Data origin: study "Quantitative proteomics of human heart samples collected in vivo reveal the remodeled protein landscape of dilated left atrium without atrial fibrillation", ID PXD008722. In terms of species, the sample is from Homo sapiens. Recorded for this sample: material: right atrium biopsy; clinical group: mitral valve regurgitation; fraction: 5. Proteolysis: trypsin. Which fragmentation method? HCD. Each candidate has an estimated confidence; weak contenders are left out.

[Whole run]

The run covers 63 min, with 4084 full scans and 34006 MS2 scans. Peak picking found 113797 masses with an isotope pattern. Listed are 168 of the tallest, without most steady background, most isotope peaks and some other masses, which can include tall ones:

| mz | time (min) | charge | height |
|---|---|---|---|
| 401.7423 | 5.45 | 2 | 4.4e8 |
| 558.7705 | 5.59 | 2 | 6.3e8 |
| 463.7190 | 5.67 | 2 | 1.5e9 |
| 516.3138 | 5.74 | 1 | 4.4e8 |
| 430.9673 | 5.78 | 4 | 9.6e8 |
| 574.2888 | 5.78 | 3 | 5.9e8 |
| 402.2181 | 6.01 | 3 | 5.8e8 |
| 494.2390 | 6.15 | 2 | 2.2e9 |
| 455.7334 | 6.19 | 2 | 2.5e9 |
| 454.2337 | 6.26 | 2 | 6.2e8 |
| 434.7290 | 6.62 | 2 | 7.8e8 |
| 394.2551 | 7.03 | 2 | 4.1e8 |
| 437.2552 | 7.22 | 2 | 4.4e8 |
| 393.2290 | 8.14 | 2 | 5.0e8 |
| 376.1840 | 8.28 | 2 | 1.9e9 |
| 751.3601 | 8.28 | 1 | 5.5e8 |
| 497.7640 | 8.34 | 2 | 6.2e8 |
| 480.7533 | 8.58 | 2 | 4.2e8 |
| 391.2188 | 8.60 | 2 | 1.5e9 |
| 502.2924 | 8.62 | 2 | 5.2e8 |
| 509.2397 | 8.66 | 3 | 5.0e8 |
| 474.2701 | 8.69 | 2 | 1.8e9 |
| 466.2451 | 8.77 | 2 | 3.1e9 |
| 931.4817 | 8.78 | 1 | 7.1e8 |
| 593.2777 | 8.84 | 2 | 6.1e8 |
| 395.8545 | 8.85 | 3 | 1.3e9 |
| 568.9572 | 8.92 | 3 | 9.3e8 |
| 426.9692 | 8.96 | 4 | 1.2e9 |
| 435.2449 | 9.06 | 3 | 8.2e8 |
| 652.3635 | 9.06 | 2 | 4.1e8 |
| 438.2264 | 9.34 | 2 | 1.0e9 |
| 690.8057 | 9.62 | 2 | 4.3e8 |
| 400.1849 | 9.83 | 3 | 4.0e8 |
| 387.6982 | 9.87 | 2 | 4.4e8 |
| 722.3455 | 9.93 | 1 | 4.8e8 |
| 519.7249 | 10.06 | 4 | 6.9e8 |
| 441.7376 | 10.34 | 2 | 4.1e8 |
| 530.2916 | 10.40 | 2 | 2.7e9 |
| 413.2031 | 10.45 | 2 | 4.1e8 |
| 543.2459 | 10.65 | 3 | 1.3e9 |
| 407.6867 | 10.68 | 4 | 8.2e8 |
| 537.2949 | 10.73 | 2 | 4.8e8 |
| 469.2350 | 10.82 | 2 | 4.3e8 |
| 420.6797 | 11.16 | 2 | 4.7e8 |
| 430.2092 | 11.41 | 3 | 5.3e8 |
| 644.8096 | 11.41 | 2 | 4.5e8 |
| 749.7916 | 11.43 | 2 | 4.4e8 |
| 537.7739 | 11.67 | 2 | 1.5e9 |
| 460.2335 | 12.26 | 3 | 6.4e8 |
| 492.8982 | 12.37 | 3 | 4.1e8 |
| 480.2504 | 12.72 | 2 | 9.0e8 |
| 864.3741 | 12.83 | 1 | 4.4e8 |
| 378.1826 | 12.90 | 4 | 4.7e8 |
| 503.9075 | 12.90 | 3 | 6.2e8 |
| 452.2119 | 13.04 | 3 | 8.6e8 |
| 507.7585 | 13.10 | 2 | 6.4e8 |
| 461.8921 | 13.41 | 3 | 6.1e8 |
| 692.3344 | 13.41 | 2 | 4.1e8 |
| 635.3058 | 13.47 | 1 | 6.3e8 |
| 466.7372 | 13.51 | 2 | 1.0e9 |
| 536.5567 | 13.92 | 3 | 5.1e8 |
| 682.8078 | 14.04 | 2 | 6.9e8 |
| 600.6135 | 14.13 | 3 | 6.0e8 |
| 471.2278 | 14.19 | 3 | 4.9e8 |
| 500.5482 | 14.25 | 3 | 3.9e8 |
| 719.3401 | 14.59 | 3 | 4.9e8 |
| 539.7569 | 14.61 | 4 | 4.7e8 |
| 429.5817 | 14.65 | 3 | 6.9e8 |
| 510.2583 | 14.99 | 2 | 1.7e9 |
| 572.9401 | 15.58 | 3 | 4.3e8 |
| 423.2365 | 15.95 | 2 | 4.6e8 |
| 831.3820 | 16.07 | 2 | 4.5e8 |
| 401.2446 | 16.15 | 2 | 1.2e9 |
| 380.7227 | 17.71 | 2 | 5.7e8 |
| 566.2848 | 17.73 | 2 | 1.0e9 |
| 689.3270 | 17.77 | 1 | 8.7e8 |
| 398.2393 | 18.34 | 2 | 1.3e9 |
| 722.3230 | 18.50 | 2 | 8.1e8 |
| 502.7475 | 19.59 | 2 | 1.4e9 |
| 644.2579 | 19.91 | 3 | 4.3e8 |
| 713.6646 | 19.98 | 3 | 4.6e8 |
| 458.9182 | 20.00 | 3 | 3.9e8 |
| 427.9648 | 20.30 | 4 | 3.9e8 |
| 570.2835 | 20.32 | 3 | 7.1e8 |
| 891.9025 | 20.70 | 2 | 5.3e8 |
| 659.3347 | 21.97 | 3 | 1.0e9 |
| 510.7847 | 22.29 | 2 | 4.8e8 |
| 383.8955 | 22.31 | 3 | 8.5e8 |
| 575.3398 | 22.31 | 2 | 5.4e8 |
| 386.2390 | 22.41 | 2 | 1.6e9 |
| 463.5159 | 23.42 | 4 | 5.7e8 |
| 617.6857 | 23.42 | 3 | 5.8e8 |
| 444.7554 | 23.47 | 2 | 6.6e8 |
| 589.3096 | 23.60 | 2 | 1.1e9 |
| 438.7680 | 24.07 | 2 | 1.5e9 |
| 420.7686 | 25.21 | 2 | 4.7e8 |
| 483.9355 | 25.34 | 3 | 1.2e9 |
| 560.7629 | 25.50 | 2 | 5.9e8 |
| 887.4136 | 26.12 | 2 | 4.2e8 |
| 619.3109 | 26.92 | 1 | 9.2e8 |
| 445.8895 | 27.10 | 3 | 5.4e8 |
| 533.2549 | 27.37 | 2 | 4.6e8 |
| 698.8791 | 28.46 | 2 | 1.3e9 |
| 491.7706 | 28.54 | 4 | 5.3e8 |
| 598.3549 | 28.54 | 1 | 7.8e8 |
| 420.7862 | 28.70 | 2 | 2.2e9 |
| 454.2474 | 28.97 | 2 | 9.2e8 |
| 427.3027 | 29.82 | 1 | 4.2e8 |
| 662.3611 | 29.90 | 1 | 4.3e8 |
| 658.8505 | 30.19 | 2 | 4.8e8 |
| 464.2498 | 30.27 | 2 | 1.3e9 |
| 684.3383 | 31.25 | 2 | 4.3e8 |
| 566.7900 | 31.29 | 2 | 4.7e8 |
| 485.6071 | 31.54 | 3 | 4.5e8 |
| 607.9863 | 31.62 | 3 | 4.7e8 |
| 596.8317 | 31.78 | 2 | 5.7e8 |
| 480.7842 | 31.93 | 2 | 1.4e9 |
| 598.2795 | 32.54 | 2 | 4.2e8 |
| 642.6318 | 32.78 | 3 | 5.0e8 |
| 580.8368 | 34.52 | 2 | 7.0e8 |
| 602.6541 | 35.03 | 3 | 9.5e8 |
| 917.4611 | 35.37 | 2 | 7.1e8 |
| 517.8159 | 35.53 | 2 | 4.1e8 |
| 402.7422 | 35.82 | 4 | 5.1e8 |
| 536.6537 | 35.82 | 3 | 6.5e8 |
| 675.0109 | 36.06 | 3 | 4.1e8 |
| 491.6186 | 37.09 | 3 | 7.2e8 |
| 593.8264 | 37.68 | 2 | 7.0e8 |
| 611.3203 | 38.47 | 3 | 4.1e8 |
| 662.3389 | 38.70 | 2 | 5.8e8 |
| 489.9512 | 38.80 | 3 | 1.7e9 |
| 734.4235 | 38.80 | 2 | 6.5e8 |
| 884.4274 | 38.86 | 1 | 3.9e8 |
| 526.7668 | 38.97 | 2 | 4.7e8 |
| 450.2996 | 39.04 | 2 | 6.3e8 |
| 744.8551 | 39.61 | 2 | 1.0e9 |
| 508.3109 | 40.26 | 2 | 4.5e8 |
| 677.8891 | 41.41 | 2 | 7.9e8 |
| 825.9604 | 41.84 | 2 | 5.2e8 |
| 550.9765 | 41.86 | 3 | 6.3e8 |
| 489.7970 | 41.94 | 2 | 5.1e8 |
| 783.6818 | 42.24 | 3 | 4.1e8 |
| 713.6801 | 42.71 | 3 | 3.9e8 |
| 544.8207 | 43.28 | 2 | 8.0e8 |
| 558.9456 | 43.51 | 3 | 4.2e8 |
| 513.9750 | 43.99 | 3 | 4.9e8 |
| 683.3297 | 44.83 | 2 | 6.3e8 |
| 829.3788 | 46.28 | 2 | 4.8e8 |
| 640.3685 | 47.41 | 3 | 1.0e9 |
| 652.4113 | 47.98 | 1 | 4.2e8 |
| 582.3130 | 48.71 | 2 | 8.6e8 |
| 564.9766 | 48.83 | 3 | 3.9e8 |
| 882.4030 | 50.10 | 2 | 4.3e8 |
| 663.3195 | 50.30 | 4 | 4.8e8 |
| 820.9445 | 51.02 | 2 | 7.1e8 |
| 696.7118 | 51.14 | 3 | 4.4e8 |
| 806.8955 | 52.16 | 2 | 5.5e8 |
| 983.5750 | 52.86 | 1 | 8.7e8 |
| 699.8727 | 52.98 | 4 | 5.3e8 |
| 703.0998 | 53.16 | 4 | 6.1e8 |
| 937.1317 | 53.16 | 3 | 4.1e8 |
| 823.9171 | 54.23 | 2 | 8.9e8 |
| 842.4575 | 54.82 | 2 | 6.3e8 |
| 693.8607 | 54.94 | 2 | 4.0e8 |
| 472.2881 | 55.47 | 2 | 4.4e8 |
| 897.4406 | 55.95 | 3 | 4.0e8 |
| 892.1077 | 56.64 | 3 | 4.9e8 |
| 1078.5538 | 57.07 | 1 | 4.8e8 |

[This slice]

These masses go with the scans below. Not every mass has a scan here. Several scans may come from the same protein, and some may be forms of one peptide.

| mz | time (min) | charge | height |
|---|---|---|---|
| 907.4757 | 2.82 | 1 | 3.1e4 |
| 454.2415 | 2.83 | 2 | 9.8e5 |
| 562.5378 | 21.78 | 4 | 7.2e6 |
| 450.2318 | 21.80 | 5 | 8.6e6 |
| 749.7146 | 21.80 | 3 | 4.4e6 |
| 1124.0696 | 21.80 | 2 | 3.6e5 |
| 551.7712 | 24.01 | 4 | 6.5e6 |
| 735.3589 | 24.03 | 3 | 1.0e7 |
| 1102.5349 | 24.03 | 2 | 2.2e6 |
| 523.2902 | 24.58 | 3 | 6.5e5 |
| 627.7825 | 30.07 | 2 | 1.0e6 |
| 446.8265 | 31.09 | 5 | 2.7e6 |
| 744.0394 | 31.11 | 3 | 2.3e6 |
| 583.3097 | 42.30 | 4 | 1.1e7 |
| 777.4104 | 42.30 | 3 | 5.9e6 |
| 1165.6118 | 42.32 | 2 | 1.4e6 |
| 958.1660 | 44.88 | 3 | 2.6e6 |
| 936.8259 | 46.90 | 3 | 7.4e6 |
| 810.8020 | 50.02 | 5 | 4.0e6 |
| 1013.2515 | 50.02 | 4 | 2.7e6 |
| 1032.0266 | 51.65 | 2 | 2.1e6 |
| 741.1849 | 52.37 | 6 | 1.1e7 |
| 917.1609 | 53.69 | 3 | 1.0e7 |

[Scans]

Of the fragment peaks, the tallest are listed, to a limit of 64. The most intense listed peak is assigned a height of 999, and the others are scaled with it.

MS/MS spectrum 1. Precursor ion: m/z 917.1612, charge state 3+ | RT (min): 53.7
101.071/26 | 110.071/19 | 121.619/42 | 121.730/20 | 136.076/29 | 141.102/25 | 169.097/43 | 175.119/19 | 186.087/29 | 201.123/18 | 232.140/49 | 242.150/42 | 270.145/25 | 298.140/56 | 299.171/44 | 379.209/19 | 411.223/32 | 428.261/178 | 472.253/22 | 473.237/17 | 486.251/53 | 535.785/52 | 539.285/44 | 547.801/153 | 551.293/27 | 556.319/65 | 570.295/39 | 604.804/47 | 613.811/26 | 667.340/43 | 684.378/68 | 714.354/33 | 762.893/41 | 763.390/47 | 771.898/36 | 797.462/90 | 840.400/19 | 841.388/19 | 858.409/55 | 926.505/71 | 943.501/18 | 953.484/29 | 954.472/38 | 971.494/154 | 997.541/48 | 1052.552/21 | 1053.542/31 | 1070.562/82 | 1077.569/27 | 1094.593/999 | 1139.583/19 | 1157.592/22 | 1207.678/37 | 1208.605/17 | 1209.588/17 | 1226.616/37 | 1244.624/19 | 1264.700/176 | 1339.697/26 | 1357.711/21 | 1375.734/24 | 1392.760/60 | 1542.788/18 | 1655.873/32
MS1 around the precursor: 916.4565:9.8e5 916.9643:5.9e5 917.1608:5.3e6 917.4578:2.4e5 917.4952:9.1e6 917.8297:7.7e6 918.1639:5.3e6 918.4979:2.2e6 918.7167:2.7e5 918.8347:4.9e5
Hits:
- QLHTAYSGLVSSLQGLPAELQQPVGR: 99%
Source protein: Perilipin-4 (PLIN4, Q96Q06)
Assignments: 175.119 = y1; 232.140 = y2; 428.261 = y4; 556.319 = y5; 684.378 = y6; 797.462 = y7; 926.505 = y8; 997.541 = y9; 1094.593 = y10; 547.801 = y10^2; 1207.678 = y11; 1264.700 = y12; 1392.760 = y13; 242.150 = b2; 379.209 = b3; 551.293 = b5; 714.354 = b6; 858.409 = b8; 971.494 = b9; 486.251 = b9^2; 1070.562 = b10; 535.785 = b10^2; 1157.592 = b11; 1244.624 = b12; 1357.711 = b13; 1542.788 = b15; 771.898 = b15^2; 1655.873 = b16; 1077.569 = y10-NH3; 1375.734 = y13-NH3; 840.400 = b8-H2O; 841.388 = b8-NH3; 953.484 = b9-H2O; 954.472 = b9-NH3; 1052.552 = b10-H2O; 1053.542 = b10-NH3; 1139.583 = b11-H2O; 570.295 = b11-H2O^2; 1226.616 = b12-H2O; 613.811 = b12-H2O^2; 1339.697 = b13-H2O; 762.893 = b15-H2O^2; 763.390 = b15-NH3^2; 101.071 = a1; 943.501 = a9; 141.102 = internal PA-CO; 169.097 = internal PA; 186.087 = internal QG; 201.123 = internal SL; 298.140 = internal PAE; 299.171 = internal LQG; 411.223 = internal LPAE; 539.285 = internal PAELQ; 667.340 = internal PAELQQ; 110.071 = Imm-H; 136.076 = Imm-Y

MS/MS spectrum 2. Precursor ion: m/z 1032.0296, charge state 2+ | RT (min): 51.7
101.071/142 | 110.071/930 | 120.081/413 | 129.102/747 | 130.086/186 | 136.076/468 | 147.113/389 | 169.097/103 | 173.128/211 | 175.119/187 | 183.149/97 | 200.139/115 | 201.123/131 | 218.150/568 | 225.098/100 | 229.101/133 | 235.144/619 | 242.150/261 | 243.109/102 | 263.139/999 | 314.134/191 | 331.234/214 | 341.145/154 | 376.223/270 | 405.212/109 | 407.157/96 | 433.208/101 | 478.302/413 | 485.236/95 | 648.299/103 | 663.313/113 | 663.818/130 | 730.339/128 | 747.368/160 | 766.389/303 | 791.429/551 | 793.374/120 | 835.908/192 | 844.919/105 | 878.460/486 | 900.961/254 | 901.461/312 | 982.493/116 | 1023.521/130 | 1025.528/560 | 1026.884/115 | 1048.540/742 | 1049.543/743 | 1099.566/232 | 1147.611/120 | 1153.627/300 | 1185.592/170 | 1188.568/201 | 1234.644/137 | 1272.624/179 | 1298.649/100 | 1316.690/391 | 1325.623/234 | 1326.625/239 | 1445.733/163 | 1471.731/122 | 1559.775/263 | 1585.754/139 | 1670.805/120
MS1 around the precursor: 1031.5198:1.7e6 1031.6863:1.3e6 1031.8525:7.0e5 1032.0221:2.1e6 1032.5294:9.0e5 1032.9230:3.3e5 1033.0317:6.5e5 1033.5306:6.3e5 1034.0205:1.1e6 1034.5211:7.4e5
Hits:
- VYLQNEYKFSPTDFLAK: 99%
Source protein: Leucine-rich PPR motif-containing protein, mitochondrial (LRPPRC, P42704)
Assignments: 147.113 = y1; 218.150 = y2; 331.234 = y3; 478.302 = y4; 791.429 = y7; 878.460 = y8; 1025.528 = y9; 1153.627 = y10; 1316.690 = y11; 1445.733 = y12; 1559.775 = y13; 900.961 = y15^2; 982.493 = y16^2; 263.139 = b2; 376.223 = b3; 747.368 = b6; 1185.592 = b9; 1272.624 = b10; 1585.754 = b13; 793.374 = b13^2; 129.102 = y1-H2O; 130.086 = y1-NH3; 200.139 = y2-H2O; 201.123 = y2-NH3; 1670.805 = y14-NH3; 835.908 = y14-NH3^2; 730.339 = b6-NH3; 235.144 = a2; 1023.521 = p-NH3^2; 242.150 = internal LQ; 243.109 = internal QN; 314.134 = internal PTD; 405.212 = internal YLQ; 407.157 = internal NEY; 433.208 = internal FSPT; 485.236 = internal LQNE; 101.071 = Imm-Q; 120.081 = Imm-F; 136.076 = Imm-Y; 901.461 = y15^2+i

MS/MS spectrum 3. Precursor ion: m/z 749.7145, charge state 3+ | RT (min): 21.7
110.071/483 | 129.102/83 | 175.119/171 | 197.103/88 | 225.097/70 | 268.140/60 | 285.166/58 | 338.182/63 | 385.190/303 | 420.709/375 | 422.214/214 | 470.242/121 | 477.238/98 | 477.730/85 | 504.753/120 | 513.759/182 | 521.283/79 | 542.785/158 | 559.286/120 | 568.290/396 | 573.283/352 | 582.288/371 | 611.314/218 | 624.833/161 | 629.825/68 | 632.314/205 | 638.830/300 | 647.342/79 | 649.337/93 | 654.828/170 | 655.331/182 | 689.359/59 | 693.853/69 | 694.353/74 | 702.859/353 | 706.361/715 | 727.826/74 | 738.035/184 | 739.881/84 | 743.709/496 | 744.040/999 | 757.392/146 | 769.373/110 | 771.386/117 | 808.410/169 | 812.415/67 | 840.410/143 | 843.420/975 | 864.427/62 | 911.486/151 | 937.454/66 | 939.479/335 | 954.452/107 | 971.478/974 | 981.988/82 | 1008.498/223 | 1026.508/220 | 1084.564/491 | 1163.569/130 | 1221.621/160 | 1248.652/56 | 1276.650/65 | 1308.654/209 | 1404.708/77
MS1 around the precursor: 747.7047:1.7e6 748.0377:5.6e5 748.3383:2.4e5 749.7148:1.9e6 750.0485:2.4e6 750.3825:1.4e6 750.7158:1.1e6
Hits:
- QRAFEHAVSHLQHGQFQAR: 90%
- RQAFEHAVSHLQHGQFQAR: 5%
The peaks leave doubt about the order of one residue pair.
Source protein: Perilipin-4 (PLIN4, Q96Q06)
Assignments for the leading candidate: 175.119 = y1; 521.283 = y4; 649.337 = y5; 706.361 = y6; 843.420 = y7; 422.214 = y7^2; 971.478 = y8; 1084.564 = y9; 542.785 = y9^2; 1221.621 = y10; 611.314 = y10^2; 1308.654 = y11; 654.828 = y11^2; 739.881 = y13^2; 808.410 = y14^2; 981.988 = y17^2; 285.166 = b2; 632.314 = b5; 769.373 = b6; 385.190 = b6^2; 840.410 = b7; 420.709 = b7^2; 939.479 = b8; 470.242 = b8^2; 1026.508 = b9; 513.759 = b9^2; 1163.569 = b10; 582.288 = b10^2; 1276.650 = b11; 638.830 = b11^2; 1404.708 = b12; 702.859 = b12^2; 771.386 = b13^2; 937.454 = b16^2; 954.452 = y8-NH3; 477.730 = y8-NH3^2; 864.427 = y15-NH3^2; 268.140 = b2-NH3; 1008.498 = b9-H2O; 504.753 = b9-H2O^2; 573.283 = b10-H2O^2; 629.825 = b11-H2O^2; 693.853 = b12-H2O^2; 812.415 = a7; 911.486 = a8; 1248.652 = a11; 743.709 = p-H2O^3; 744.040 = p-NH3^3; 197.103 = internal SH-CO; 225.097 = internal SH; 338.182 = internal SHL; 110.071 = Imm-H; 655.331 = y11^2+i; 694.353 = b12-H2O^2+i

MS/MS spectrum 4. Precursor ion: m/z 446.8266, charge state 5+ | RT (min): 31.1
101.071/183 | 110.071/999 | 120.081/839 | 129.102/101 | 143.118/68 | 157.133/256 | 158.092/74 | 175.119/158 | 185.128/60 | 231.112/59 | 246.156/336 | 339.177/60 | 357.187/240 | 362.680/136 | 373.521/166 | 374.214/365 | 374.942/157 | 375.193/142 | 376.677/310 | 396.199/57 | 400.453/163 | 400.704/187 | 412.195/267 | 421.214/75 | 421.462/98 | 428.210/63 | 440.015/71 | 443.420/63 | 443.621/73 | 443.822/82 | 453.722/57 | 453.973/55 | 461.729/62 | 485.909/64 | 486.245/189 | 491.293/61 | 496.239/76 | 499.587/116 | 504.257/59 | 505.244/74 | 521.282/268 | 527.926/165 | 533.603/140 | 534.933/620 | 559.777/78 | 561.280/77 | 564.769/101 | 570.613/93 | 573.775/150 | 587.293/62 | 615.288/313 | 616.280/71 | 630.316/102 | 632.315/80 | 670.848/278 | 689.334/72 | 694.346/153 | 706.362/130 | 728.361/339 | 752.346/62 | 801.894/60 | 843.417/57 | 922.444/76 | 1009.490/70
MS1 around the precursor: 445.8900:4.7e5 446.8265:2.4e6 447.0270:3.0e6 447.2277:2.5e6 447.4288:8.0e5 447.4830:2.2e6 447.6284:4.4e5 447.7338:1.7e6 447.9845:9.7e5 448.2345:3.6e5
Against scan 3, this peptide measures about 17.03 Da lighter. Shared peaks include scan 3's y1, y4, y6 and y7. Moved by the same mass, divided by the ion's charge: that scan's b5 to 615.288, b6 to 752.346, b6^2 to 376.677, b7^2 to 412.195, b8 to 922.444.
Hits:
- [Gln->pyro-Glu]-QRAFEHAVSHLQHGQFQAR: 99%
Source protein: Perilipin-4 (PLIN4, Q96Q06)
Assignments: 175.119 = y1; 246.156 = y2; 374.214 = y3; 521.282 = y4; 706.362 = y6; 843.417 = y7; 339.177 = b3; 486.245 = b4; 615.288 = b5; 752.346 = b6; 376.677 = b6^2; 412.195 = b7^2; 922.444 = b8; 461.729 = b8^2; 1009.490 = b9; 505.244 = b9^2; 573.775 = b10^2; 630.316 = b11^2; 694.346 = b12^2; 527.926 = b14^3; 570.613 = b15^3; 158.092 = y1-NH3; 357.187 = y3-NH3; 504.257 = y4-NH3; 632.315 = y5-NH3; 689.334 = y6-NH3; 496.239 = b9-H2O^2; 564.769 = b10-H2O^2; 587.293 = a5; 443.420 = p-NH3^5; 101.071 = Imm-Q; 110.071 = Imm-H; 120.081 = Imm-F; 443.621 = p-NH3^5+i; 443.822 = p-NH3^5+2i

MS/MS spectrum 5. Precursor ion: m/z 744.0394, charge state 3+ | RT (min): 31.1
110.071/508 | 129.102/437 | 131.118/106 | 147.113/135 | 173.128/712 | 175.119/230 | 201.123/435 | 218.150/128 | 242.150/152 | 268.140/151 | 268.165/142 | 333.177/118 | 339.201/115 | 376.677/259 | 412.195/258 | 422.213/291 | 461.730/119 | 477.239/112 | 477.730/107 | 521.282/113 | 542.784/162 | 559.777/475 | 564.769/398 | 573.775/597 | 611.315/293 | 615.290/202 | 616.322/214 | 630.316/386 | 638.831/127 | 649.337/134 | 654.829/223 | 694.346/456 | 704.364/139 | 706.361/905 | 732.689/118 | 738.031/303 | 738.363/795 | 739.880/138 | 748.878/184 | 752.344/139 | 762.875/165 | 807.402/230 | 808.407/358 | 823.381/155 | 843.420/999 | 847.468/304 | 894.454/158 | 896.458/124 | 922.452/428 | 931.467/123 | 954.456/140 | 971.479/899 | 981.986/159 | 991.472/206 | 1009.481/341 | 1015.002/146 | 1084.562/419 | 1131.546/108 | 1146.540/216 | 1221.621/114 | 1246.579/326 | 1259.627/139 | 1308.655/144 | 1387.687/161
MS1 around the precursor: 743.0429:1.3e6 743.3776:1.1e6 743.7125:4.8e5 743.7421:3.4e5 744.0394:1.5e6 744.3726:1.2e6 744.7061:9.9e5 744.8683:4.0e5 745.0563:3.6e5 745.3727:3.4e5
Same neutral mass as scan 4, at another charge and at about the same time. The peaks in common include that scan's b9, b10^2, b11^2, b12^2, y1, y4, y6 and y7.
Hits:
- [Gln->pyro-Glu]-QRAFEHAVSHLQHGQFQAR: 99%
Source protein: Perilipin-4 (PLIN4, Q96Q06)
Assignments: 175.119 = y1; 521.282 = y4; 649.337 = y5; 706.361 = y6; 843.420 = y7; 422.213 = y7^2; 971.479 = y8; 1084.562 = y9; 542.784 = y9^2; 1221.621 = y10; 611.315 = y10^2; 1308.655 = y11; 654.829 = y11^2; 704.364 = y12^2; 739.880 = y13^2; 808.407 = y14^2; 981.986 = y17^2; 268.140 = b2; 615.290 = b5; 752.344 = b6; 376.677 = b6^2; 823.381 = b7; 412.195 = b7^2; 922.452 = b8; 461.730 = b8^2; 1009.481 = b9; 1146.540 = b10; 573.775 = b10^2; 1259.627 = b11; 630.316 = b11^2; 1387.687 = b12; 694.346 = b12^2; 762.875 = b13^2; 954.456 = y8-NH3; 477.730 = y8-NH3^2; 991.472 = b9-H2O; 564.769 = b10-H2O^2; 894.454 = a8; 738.031 = p-H2O^3; 738.363 = p-NH3^3; 242.150 = internal LQ; 110.071 = Imm-H

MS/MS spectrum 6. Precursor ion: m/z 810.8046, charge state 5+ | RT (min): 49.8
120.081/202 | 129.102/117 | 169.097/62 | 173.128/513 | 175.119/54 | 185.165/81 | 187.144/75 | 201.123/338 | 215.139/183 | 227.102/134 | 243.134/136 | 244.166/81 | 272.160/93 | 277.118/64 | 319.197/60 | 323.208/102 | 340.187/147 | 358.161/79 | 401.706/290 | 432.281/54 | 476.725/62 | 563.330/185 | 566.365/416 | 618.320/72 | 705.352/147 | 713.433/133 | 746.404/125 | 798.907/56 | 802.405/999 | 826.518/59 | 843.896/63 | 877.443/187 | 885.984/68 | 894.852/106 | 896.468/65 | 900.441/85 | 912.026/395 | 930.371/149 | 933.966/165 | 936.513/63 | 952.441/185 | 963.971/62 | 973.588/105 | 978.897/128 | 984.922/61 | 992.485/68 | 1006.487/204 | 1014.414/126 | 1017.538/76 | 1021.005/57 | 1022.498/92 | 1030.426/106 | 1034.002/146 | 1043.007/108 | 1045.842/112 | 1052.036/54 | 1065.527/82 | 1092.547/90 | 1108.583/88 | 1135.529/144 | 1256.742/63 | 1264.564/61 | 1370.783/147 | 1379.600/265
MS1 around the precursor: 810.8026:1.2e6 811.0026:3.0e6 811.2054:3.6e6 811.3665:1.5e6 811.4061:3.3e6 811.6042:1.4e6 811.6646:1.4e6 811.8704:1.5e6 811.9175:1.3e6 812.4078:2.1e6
Hits:
- FEYKYSFKGPHLVQSDGTVPFWAHAGNAIPSSDQIR: 90%
Source protein: Protein ERGIC-53 (LMAN1, P49257)
Assignments: 175.119 = y1; 618.320 = y5; 705.352 = y6; 802.405 = y7; 401.706 = y7^2; 933.966 = y17^2; 277.118 = b2; 798.907 = b13^2; 963.971 = b16^2; 992.485 = b17^2; 1043.007 = b18^2; 1092.547 = b19^2; 1045.842 = b28^3; 1034.002 = b18-H2O^2; 120.081 = Imm-F
Probable second peptide in the scan: LEDEEEMNAELTAK (2+), giving 243.134 = b2; 319.197 = y3; 358.161 = b3; 432.281 = y4; 746.404 = y7; 877.443 = y8; 1006.487 = y9; 1135.529 = y10; 1264.564 = y11; 1379.600 = y12

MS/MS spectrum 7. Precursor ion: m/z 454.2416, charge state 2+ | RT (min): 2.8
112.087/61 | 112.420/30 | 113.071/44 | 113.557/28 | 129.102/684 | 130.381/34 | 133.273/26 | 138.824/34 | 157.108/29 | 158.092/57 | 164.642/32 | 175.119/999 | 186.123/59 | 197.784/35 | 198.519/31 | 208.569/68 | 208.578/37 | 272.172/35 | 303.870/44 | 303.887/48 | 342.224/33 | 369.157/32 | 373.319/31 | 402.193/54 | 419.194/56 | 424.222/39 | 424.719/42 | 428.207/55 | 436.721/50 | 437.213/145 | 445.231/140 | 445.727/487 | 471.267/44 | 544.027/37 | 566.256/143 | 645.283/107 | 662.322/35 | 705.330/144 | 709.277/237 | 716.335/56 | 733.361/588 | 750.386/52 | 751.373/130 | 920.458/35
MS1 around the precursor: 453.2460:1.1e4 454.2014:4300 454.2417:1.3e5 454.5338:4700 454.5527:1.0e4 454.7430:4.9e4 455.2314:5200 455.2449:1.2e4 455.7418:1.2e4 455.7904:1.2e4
Hits:
- GKREFDR: 90%
Source protein: SERPINE1 mRNA-binding protein 1 (SERBP1, Q8NC51)
Assignments: 175.119 = y1; 437.213 = y3; 566.256 = y4; 186.123 = b2; 342.224 = b3; 471.267 = b4; 733.361 = b6; 157.108 = y1-H2O; 158.092 = y1-NH3; 705.330 = y5-NH3; 716.335 = b6-NH3; 445.231 = p-H2O^2; 445.727 = p-NH3^2; 112.087 = Imm-R-NH3

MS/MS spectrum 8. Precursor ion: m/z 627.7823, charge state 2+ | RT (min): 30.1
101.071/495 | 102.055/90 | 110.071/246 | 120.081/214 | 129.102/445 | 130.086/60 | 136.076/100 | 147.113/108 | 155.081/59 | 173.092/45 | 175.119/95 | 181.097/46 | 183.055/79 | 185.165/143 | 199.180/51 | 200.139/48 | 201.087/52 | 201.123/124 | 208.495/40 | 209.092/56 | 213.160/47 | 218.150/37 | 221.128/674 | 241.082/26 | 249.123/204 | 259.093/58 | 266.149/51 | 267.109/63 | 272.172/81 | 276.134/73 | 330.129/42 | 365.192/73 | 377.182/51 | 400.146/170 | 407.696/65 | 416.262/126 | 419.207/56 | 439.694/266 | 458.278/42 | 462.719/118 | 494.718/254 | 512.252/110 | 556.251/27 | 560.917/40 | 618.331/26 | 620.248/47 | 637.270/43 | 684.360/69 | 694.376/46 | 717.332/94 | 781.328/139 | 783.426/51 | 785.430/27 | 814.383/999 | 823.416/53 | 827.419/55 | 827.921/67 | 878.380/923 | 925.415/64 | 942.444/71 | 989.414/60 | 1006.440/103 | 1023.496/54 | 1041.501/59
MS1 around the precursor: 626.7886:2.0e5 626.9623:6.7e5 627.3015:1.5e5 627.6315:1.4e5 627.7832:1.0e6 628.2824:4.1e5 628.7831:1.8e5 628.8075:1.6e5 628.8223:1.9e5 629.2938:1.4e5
Hits:
- TFQPGSW[Dioxidation]M[Oxidation]PR: 90%
Source protein: NADH dehydrogenase [ubiquinone] 1 alpha subcomplex assembly factor 2 (NDUFAF2, Q8N183)
Assignments: 175.119 = y1; 272.172 = y2; 419.207 = y3; 637.270 = y4; 781.328 = y6; 878.380 = y7; 439.694 = y7^2; 1006.440 = y8; 249.123 = b2; 377.182 = b3; 620.248 = y4-NH3; 717.332 = y6-CH4SO; 814.383 = y7-CH4SO; 407.696 = y7-CH4SO^2; 942.444 = y8-CH4SO; 989.414 = y8-NH3; 494.718 = y8-H2O^2; 221.128 = a2; 101.071 = Imm-Q; 120.081 = Imm-F

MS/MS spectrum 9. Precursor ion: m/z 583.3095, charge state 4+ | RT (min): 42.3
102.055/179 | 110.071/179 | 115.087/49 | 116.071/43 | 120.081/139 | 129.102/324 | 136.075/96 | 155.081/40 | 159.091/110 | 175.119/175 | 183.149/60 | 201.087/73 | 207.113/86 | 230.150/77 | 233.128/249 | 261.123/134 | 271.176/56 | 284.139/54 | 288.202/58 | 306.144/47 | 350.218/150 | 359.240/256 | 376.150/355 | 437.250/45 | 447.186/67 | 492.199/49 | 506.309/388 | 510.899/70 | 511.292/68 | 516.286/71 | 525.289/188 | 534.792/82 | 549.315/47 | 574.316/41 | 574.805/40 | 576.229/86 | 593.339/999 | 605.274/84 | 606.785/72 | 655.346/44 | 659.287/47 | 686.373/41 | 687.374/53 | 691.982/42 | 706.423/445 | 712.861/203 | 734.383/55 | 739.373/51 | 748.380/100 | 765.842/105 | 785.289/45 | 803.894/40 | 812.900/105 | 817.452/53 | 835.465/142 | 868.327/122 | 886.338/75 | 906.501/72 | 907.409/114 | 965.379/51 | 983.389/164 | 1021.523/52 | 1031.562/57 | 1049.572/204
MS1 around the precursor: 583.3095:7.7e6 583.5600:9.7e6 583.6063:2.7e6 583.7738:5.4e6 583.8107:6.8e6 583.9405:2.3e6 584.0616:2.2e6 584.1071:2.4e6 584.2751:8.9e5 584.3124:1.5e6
Hits:
- LVHSGPSKGSVPYDAELSFALR: 99%
Source protein: Alpha-1-syntrophin (SNTA1, Q13424)
Assignments: 175.119 = y1; 288.202 = y2; 359.240 = y3; 506.309 = y4; 593.339 = y5; 706.423 = y6; 835.465 = y7; 906.501 = y8; 1021.523 = y9; 734.383 = y13^2; 350.218 = b3; 437.250 = b4; 1049.572 = b11; 525.289 = b11^2; 655.346 = b13^2; 712.861 = b14^2; 748.380 = b15^2; 812.900 = b16^2; 271.176 = y2-NH3; 817.452 = y7-H2O; 1031.562 = b11-H2O; 516.286 = b11-H2O^2; 739.373 = b15-H2O^2; 803.894 = b16-H2O^2; 155.081 = internal GP; 201.087 = internal AE; 233.128 = internal PY-CO; 261.123 = internal PY; 306.144 = internal SFA; 376.150 = internal PYD; 447.186 = internal PYDA; 576.229 = internal PYDAE; 102.055 = Imm-E; 110.071 = Imm-H; 120.081 = Imm-F; 136.075 = Imm-Y

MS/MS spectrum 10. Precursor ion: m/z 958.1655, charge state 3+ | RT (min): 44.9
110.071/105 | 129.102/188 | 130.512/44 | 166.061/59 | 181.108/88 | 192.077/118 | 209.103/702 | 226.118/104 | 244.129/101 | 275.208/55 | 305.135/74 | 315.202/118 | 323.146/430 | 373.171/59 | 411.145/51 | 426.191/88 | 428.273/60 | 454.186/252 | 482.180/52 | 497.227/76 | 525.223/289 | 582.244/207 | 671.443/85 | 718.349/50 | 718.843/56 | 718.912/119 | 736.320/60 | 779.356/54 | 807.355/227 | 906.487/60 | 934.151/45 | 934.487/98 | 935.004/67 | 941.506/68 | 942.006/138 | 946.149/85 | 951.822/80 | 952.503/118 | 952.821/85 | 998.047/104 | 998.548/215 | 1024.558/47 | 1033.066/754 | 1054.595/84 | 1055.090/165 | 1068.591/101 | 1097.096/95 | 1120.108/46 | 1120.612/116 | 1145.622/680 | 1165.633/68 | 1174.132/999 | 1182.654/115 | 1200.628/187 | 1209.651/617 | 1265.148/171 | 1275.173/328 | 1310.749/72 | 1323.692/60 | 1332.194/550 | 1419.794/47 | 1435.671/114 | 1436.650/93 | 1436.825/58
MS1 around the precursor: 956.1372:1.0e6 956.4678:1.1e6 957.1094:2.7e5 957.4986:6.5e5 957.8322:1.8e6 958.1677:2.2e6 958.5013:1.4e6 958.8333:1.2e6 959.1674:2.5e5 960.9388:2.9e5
Hits:
- AHNMAGPGAPVTTTEPVTVQEILQRPR as its M+2 isotope: 45%
- VSGVEC[Carbamidomethyl]MIIAN[Deamidated]DATVKGGAYYPVTVKK as its M+1 isotope: 40%
- VSGVEC[Carbamidomethyl]MIIANDATVKGGAYYPVTVKK as its M+2 isotope: 5%
Assignments for the leading candidate: 428.273 = y3; 209.103 = b2; 323.146 = b3; 454.186 = b4; 525.223 = b5; 582.244 = b6; 736.320 = b8; 807.355 = b9; 1435.671 = b15; 305.135 = b3-H2O; 181.108 = a2; 426.191 = a4; 497.227 = a5; 779.356 = a9; 951.822 = p-NH3^3; 226.118 = internal AGP; 110.071 = Imm-H

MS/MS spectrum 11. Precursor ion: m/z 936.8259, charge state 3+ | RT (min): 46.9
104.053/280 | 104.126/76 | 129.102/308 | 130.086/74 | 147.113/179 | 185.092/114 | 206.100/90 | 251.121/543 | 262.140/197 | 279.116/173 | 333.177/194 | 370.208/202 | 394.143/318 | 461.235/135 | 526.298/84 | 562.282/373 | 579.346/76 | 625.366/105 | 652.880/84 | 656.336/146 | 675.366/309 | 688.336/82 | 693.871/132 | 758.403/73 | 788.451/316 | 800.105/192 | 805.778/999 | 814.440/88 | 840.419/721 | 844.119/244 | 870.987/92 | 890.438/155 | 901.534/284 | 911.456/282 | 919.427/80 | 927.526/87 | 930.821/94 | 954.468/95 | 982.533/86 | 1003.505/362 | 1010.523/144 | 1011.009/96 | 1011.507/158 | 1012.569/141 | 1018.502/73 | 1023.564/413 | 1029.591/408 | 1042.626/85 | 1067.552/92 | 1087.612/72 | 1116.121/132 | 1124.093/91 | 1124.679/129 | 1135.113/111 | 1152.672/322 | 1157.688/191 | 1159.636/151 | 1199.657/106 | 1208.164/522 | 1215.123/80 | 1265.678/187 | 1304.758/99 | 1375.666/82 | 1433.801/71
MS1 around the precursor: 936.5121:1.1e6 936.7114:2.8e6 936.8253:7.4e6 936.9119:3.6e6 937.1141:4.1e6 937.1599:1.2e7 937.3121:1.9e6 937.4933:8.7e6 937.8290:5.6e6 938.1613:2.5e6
Hits: unidentified

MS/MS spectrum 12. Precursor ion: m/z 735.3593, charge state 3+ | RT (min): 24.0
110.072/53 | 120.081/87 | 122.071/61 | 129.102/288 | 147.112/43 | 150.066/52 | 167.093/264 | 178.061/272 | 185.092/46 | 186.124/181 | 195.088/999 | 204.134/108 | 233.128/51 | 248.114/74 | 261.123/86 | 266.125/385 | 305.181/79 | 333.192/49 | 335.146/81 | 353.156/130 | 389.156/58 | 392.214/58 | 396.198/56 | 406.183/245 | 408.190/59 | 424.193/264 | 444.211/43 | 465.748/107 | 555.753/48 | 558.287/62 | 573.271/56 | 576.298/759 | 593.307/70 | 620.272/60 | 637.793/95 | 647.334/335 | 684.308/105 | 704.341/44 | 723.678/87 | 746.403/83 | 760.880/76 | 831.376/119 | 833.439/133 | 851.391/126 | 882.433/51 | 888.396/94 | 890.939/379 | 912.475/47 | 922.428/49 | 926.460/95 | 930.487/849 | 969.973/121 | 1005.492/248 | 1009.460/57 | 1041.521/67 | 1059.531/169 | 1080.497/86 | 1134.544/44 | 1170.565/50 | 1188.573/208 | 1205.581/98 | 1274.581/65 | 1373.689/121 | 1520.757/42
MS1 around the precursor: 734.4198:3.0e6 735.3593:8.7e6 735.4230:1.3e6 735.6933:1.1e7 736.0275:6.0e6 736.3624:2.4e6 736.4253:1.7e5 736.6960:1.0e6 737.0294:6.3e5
Hits:
- GHASAPYFGKEEPSVAPSSTGK: 99%
Source protein: NADH dehydrogenase [ubiquinone] 1 alpha subcomplex assembly factor 2 (NDUFAF2, Q8N183)
Assignments: 147.112 = y1; 204.134 = y2; 305.181 = y3; 392.214 = y4; 576.298 = y6; 647.334 = y7; 746.403 = y8; 833.439 = y9; 930.487 = y10; 465.748 = y10^2; 1059.531 = y11; 1188.573 = y12; 1373.689 = y14; 1520.757 = y15; 760.880 = y15^2; 890.939 = y17^2; 926.460 = y18^2; 969.973 = y19^2; 1005.492 = y20^2; 195.088 = b2; 266.125 = b3; 353.156 = b4; 424.193 = b5; 261.123 = b6^2; 684.308 = b7; 831.376 = b8; 888.396 = b9; 573.271 = b11^2; 1274.581 = b12; 637.793 = b12^2; 129.102 = y1-H2O; 186.124 = y2-H2O; 558.287 = y6-H2O; 912.475 = y10-H2O; 1041.521 = y11-H2O; 1170.565 = y12-H2O; 882.433 = y17-NH3^2; 248.114 = b3-H2O; 335.146 = b4-H2O; 406.183 = b5-H2O; 167.093 = a2; 396.198 = a5; 185.092 = internal PS; 333.192 = internal FGK; 408.190 = internal PYF; 444.211 = internal GKEE; 593.307 = internal PYFGK; 110.072 = Imm-H; 120.081 = Imm-F

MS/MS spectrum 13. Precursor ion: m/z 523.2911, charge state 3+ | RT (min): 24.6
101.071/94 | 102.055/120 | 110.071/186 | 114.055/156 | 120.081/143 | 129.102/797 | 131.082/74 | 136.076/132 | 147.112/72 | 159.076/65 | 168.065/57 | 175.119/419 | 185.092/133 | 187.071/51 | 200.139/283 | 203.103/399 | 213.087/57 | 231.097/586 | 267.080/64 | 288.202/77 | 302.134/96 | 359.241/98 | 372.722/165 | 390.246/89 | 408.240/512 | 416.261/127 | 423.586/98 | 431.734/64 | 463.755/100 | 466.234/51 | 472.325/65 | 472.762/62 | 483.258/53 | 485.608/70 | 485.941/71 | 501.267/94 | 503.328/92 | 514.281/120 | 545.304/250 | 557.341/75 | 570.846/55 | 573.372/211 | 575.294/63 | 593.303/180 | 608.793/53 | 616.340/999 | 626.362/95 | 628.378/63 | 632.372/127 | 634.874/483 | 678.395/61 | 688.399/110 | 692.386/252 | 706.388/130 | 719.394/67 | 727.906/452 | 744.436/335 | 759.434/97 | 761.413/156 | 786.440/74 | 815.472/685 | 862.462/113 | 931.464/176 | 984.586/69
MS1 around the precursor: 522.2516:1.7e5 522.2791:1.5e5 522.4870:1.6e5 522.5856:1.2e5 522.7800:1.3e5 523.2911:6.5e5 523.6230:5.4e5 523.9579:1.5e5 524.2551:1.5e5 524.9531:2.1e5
Hits:
- [Acetyl]-AADQRPKADTLALR: 99%
Source protein: 5-phosphohydroxy-L-lysine phospho-lyase (PHYKPL, Q8IUZ5)
Assignments: 175.119 = y1; 288.202 = y2; 359.241 = y3; 472.325 = y4; 573.372 = y5; 688.399 = y6; 759.434 = y7; 984.586 = y9; 570.846 = y10^2; 634.874 = y11^2; 423.586 = y11^3; 692.386 = y12^2; 727.906 = y13^2; 485.608 = y13^3; 114.055 = b1; 185.092 = b2; 626.362 = y11-NH3^2; 719.394 = y13-NH3^2; 862.462 = b8-H2O; 431.734 = b8-H2O^2; 101.071 = Imm-Q; 485.941 = y13^3+i

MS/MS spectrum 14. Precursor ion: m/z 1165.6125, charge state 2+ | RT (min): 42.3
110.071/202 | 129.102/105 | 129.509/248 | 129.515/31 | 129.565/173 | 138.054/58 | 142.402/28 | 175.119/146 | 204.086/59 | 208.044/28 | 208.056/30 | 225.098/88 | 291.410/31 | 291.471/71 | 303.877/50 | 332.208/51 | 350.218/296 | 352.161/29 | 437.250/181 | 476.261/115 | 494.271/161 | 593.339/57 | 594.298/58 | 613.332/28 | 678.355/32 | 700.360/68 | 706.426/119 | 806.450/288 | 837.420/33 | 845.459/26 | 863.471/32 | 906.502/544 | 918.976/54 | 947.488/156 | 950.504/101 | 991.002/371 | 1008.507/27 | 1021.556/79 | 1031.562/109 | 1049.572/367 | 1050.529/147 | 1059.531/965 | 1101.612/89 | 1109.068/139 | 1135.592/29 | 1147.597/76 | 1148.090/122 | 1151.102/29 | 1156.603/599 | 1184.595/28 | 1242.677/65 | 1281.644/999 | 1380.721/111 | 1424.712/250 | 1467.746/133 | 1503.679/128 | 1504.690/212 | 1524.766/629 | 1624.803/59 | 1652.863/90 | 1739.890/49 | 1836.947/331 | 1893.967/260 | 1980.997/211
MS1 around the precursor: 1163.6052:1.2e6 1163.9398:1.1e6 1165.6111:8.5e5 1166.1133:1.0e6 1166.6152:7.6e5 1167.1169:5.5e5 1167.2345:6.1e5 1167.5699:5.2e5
Same neutral mass as scan 9, in a different charge state and at about the same time. Recurring here: that scan's b3, b4, b11, y1, y5, y6 and y8.
Hits:
- LVHSGPSKGSVPYDAELSFALR: 99%
Source protein: Alpha-1-syntrophin (SNTA1, Q13424)
Assignments: 175.119 = y1; 593.339 = y5; 706.426 = y6; 906.502 = y8; 1184.595 = y10; 1281.644 = y11; 1380.721 = y12; 1467.746 = y13; 1524.766 = y14; 1652.863 = y15; 1739.890 = y16; 1836.947 = y17; 918.976 = y17^2; 1893.967 = y18; 947.488 = y18^2; 1980.997 = y19; 991.002 = y19^2; 1059.531 = y20^2; 1109.068 = y21^2; 350.218 = b3; 437.250 = b4; 494.271 = b5; 678.355 = b7; 806.450 = b8; 863.471 = b9; 950.504 = b10; 1049.572 = b11; 1424.712 = b14; 1624.803 = b16; 1050.529 = y20-H2O^2; 332.208 = b3-H2O; 476.261 = b5-H2O; 845.459 = b9-H2O; 1031.562 = b11-H2O; 1156.603 = p-H2O^2; 225.098 = internal HS; 110.071 = Imm-H

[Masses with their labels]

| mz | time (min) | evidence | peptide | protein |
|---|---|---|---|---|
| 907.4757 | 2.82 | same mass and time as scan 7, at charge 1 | GKREFDR | SERBP1 |
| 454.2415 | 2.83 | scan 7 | GKREFDR | SERBP1 |
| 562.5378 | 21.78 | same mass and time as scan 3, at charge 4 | QRAFEHAVSHLQHGQFQAR | PLIN4 |
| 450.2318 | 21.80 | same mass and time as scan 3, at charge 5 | QRAFEHAVSHLQHGQFQAR | PLIN4 |
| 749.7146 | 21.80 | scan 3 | QRAFEHAVSHLQHGQFQAR | PLIN4 |
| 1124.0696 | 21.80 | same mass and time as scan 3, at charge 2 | QRAFEHAVSHLQHGQFQAR | PLIN4 |
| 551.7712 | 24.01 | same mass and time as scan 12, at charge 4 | GHASAPYFGKEEPSVAPSSTGK | NDUFAF2 |
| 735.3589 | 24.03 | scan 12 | GHASAPYFGKEEPSVAPSSTGK | NDUFAF2 |
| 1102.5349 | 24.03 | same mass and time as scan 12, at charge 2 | GHASAPYFGKEEPSVAPSSTGK | NDUFAF2 |
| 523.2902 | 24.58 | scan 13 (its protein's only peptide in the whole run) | [Acetyl]-AADQRPKADTLALR | PHYKPL (rests on one peptide) |
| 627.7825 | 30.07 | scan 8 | TFQPGSW[Dioxidation]M[Oxidation]PR | NDUFAF2 |
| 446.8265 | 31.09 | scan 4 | [Gln->pyro-Glu]-QRAFEHAVSHLQHGQFQAR | PLIN4 |
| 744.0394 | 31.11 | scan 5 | [Gln->pyro-Glu]-QRAFEHAVSHLQHGQFQAR | PLIN4 |
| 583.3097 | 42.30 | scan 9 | LVHSGPSKGSVPYDAELSFALR | SNTA1 |
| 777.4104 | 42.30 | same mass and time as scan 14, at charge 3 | LVHSGPSKGSVPYDAELSFALR | SNTA1 |
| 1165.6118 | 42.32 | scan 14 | LVHSGPSKGSVPYDAELSFALR | SNTA1 |
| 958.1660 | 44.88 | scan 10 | AHNMAGPGAPVTTTEPVTVQEILQRPR as its M+2 isotope (only a guess) | - |
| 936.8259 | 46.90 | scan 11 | unlabelled | - |
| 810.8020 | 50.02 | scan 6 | FEYKYSFKGPHLVQSDGTVPFWAHAGNAIPSSDQIR | LMAN1 |
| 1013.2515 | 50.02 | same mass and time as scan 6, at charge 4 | FEYKYSFKGPHLVQSDGTVPFWAHAGNAIPSSDQIR | LMAN1 |
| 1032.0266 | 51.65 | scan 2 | VYLQNEYKFSPTDFLAK | LRPPRC |
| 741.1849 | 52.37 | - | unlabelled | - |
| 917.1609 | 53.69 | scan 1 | QLHTAYSGLVSSLQGLPAELQQPVGR | PLIN4 |

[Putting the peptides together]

- Scans 1, 3, 4 and 5: 2 peptides of Perilipin-4 (PLIN4, Q96Q06). These scans cover residues 1204-1222 and 1279-1304 of its 1371 residues.
- Scans 8 and 12: 2 peptides of NADH dehydrogenase [ubiquinone] 1 alpha subcomplex assembly factor 2 (NDUFAF2, Q8N183). These scans cover residues 131-162 of its 169 residues.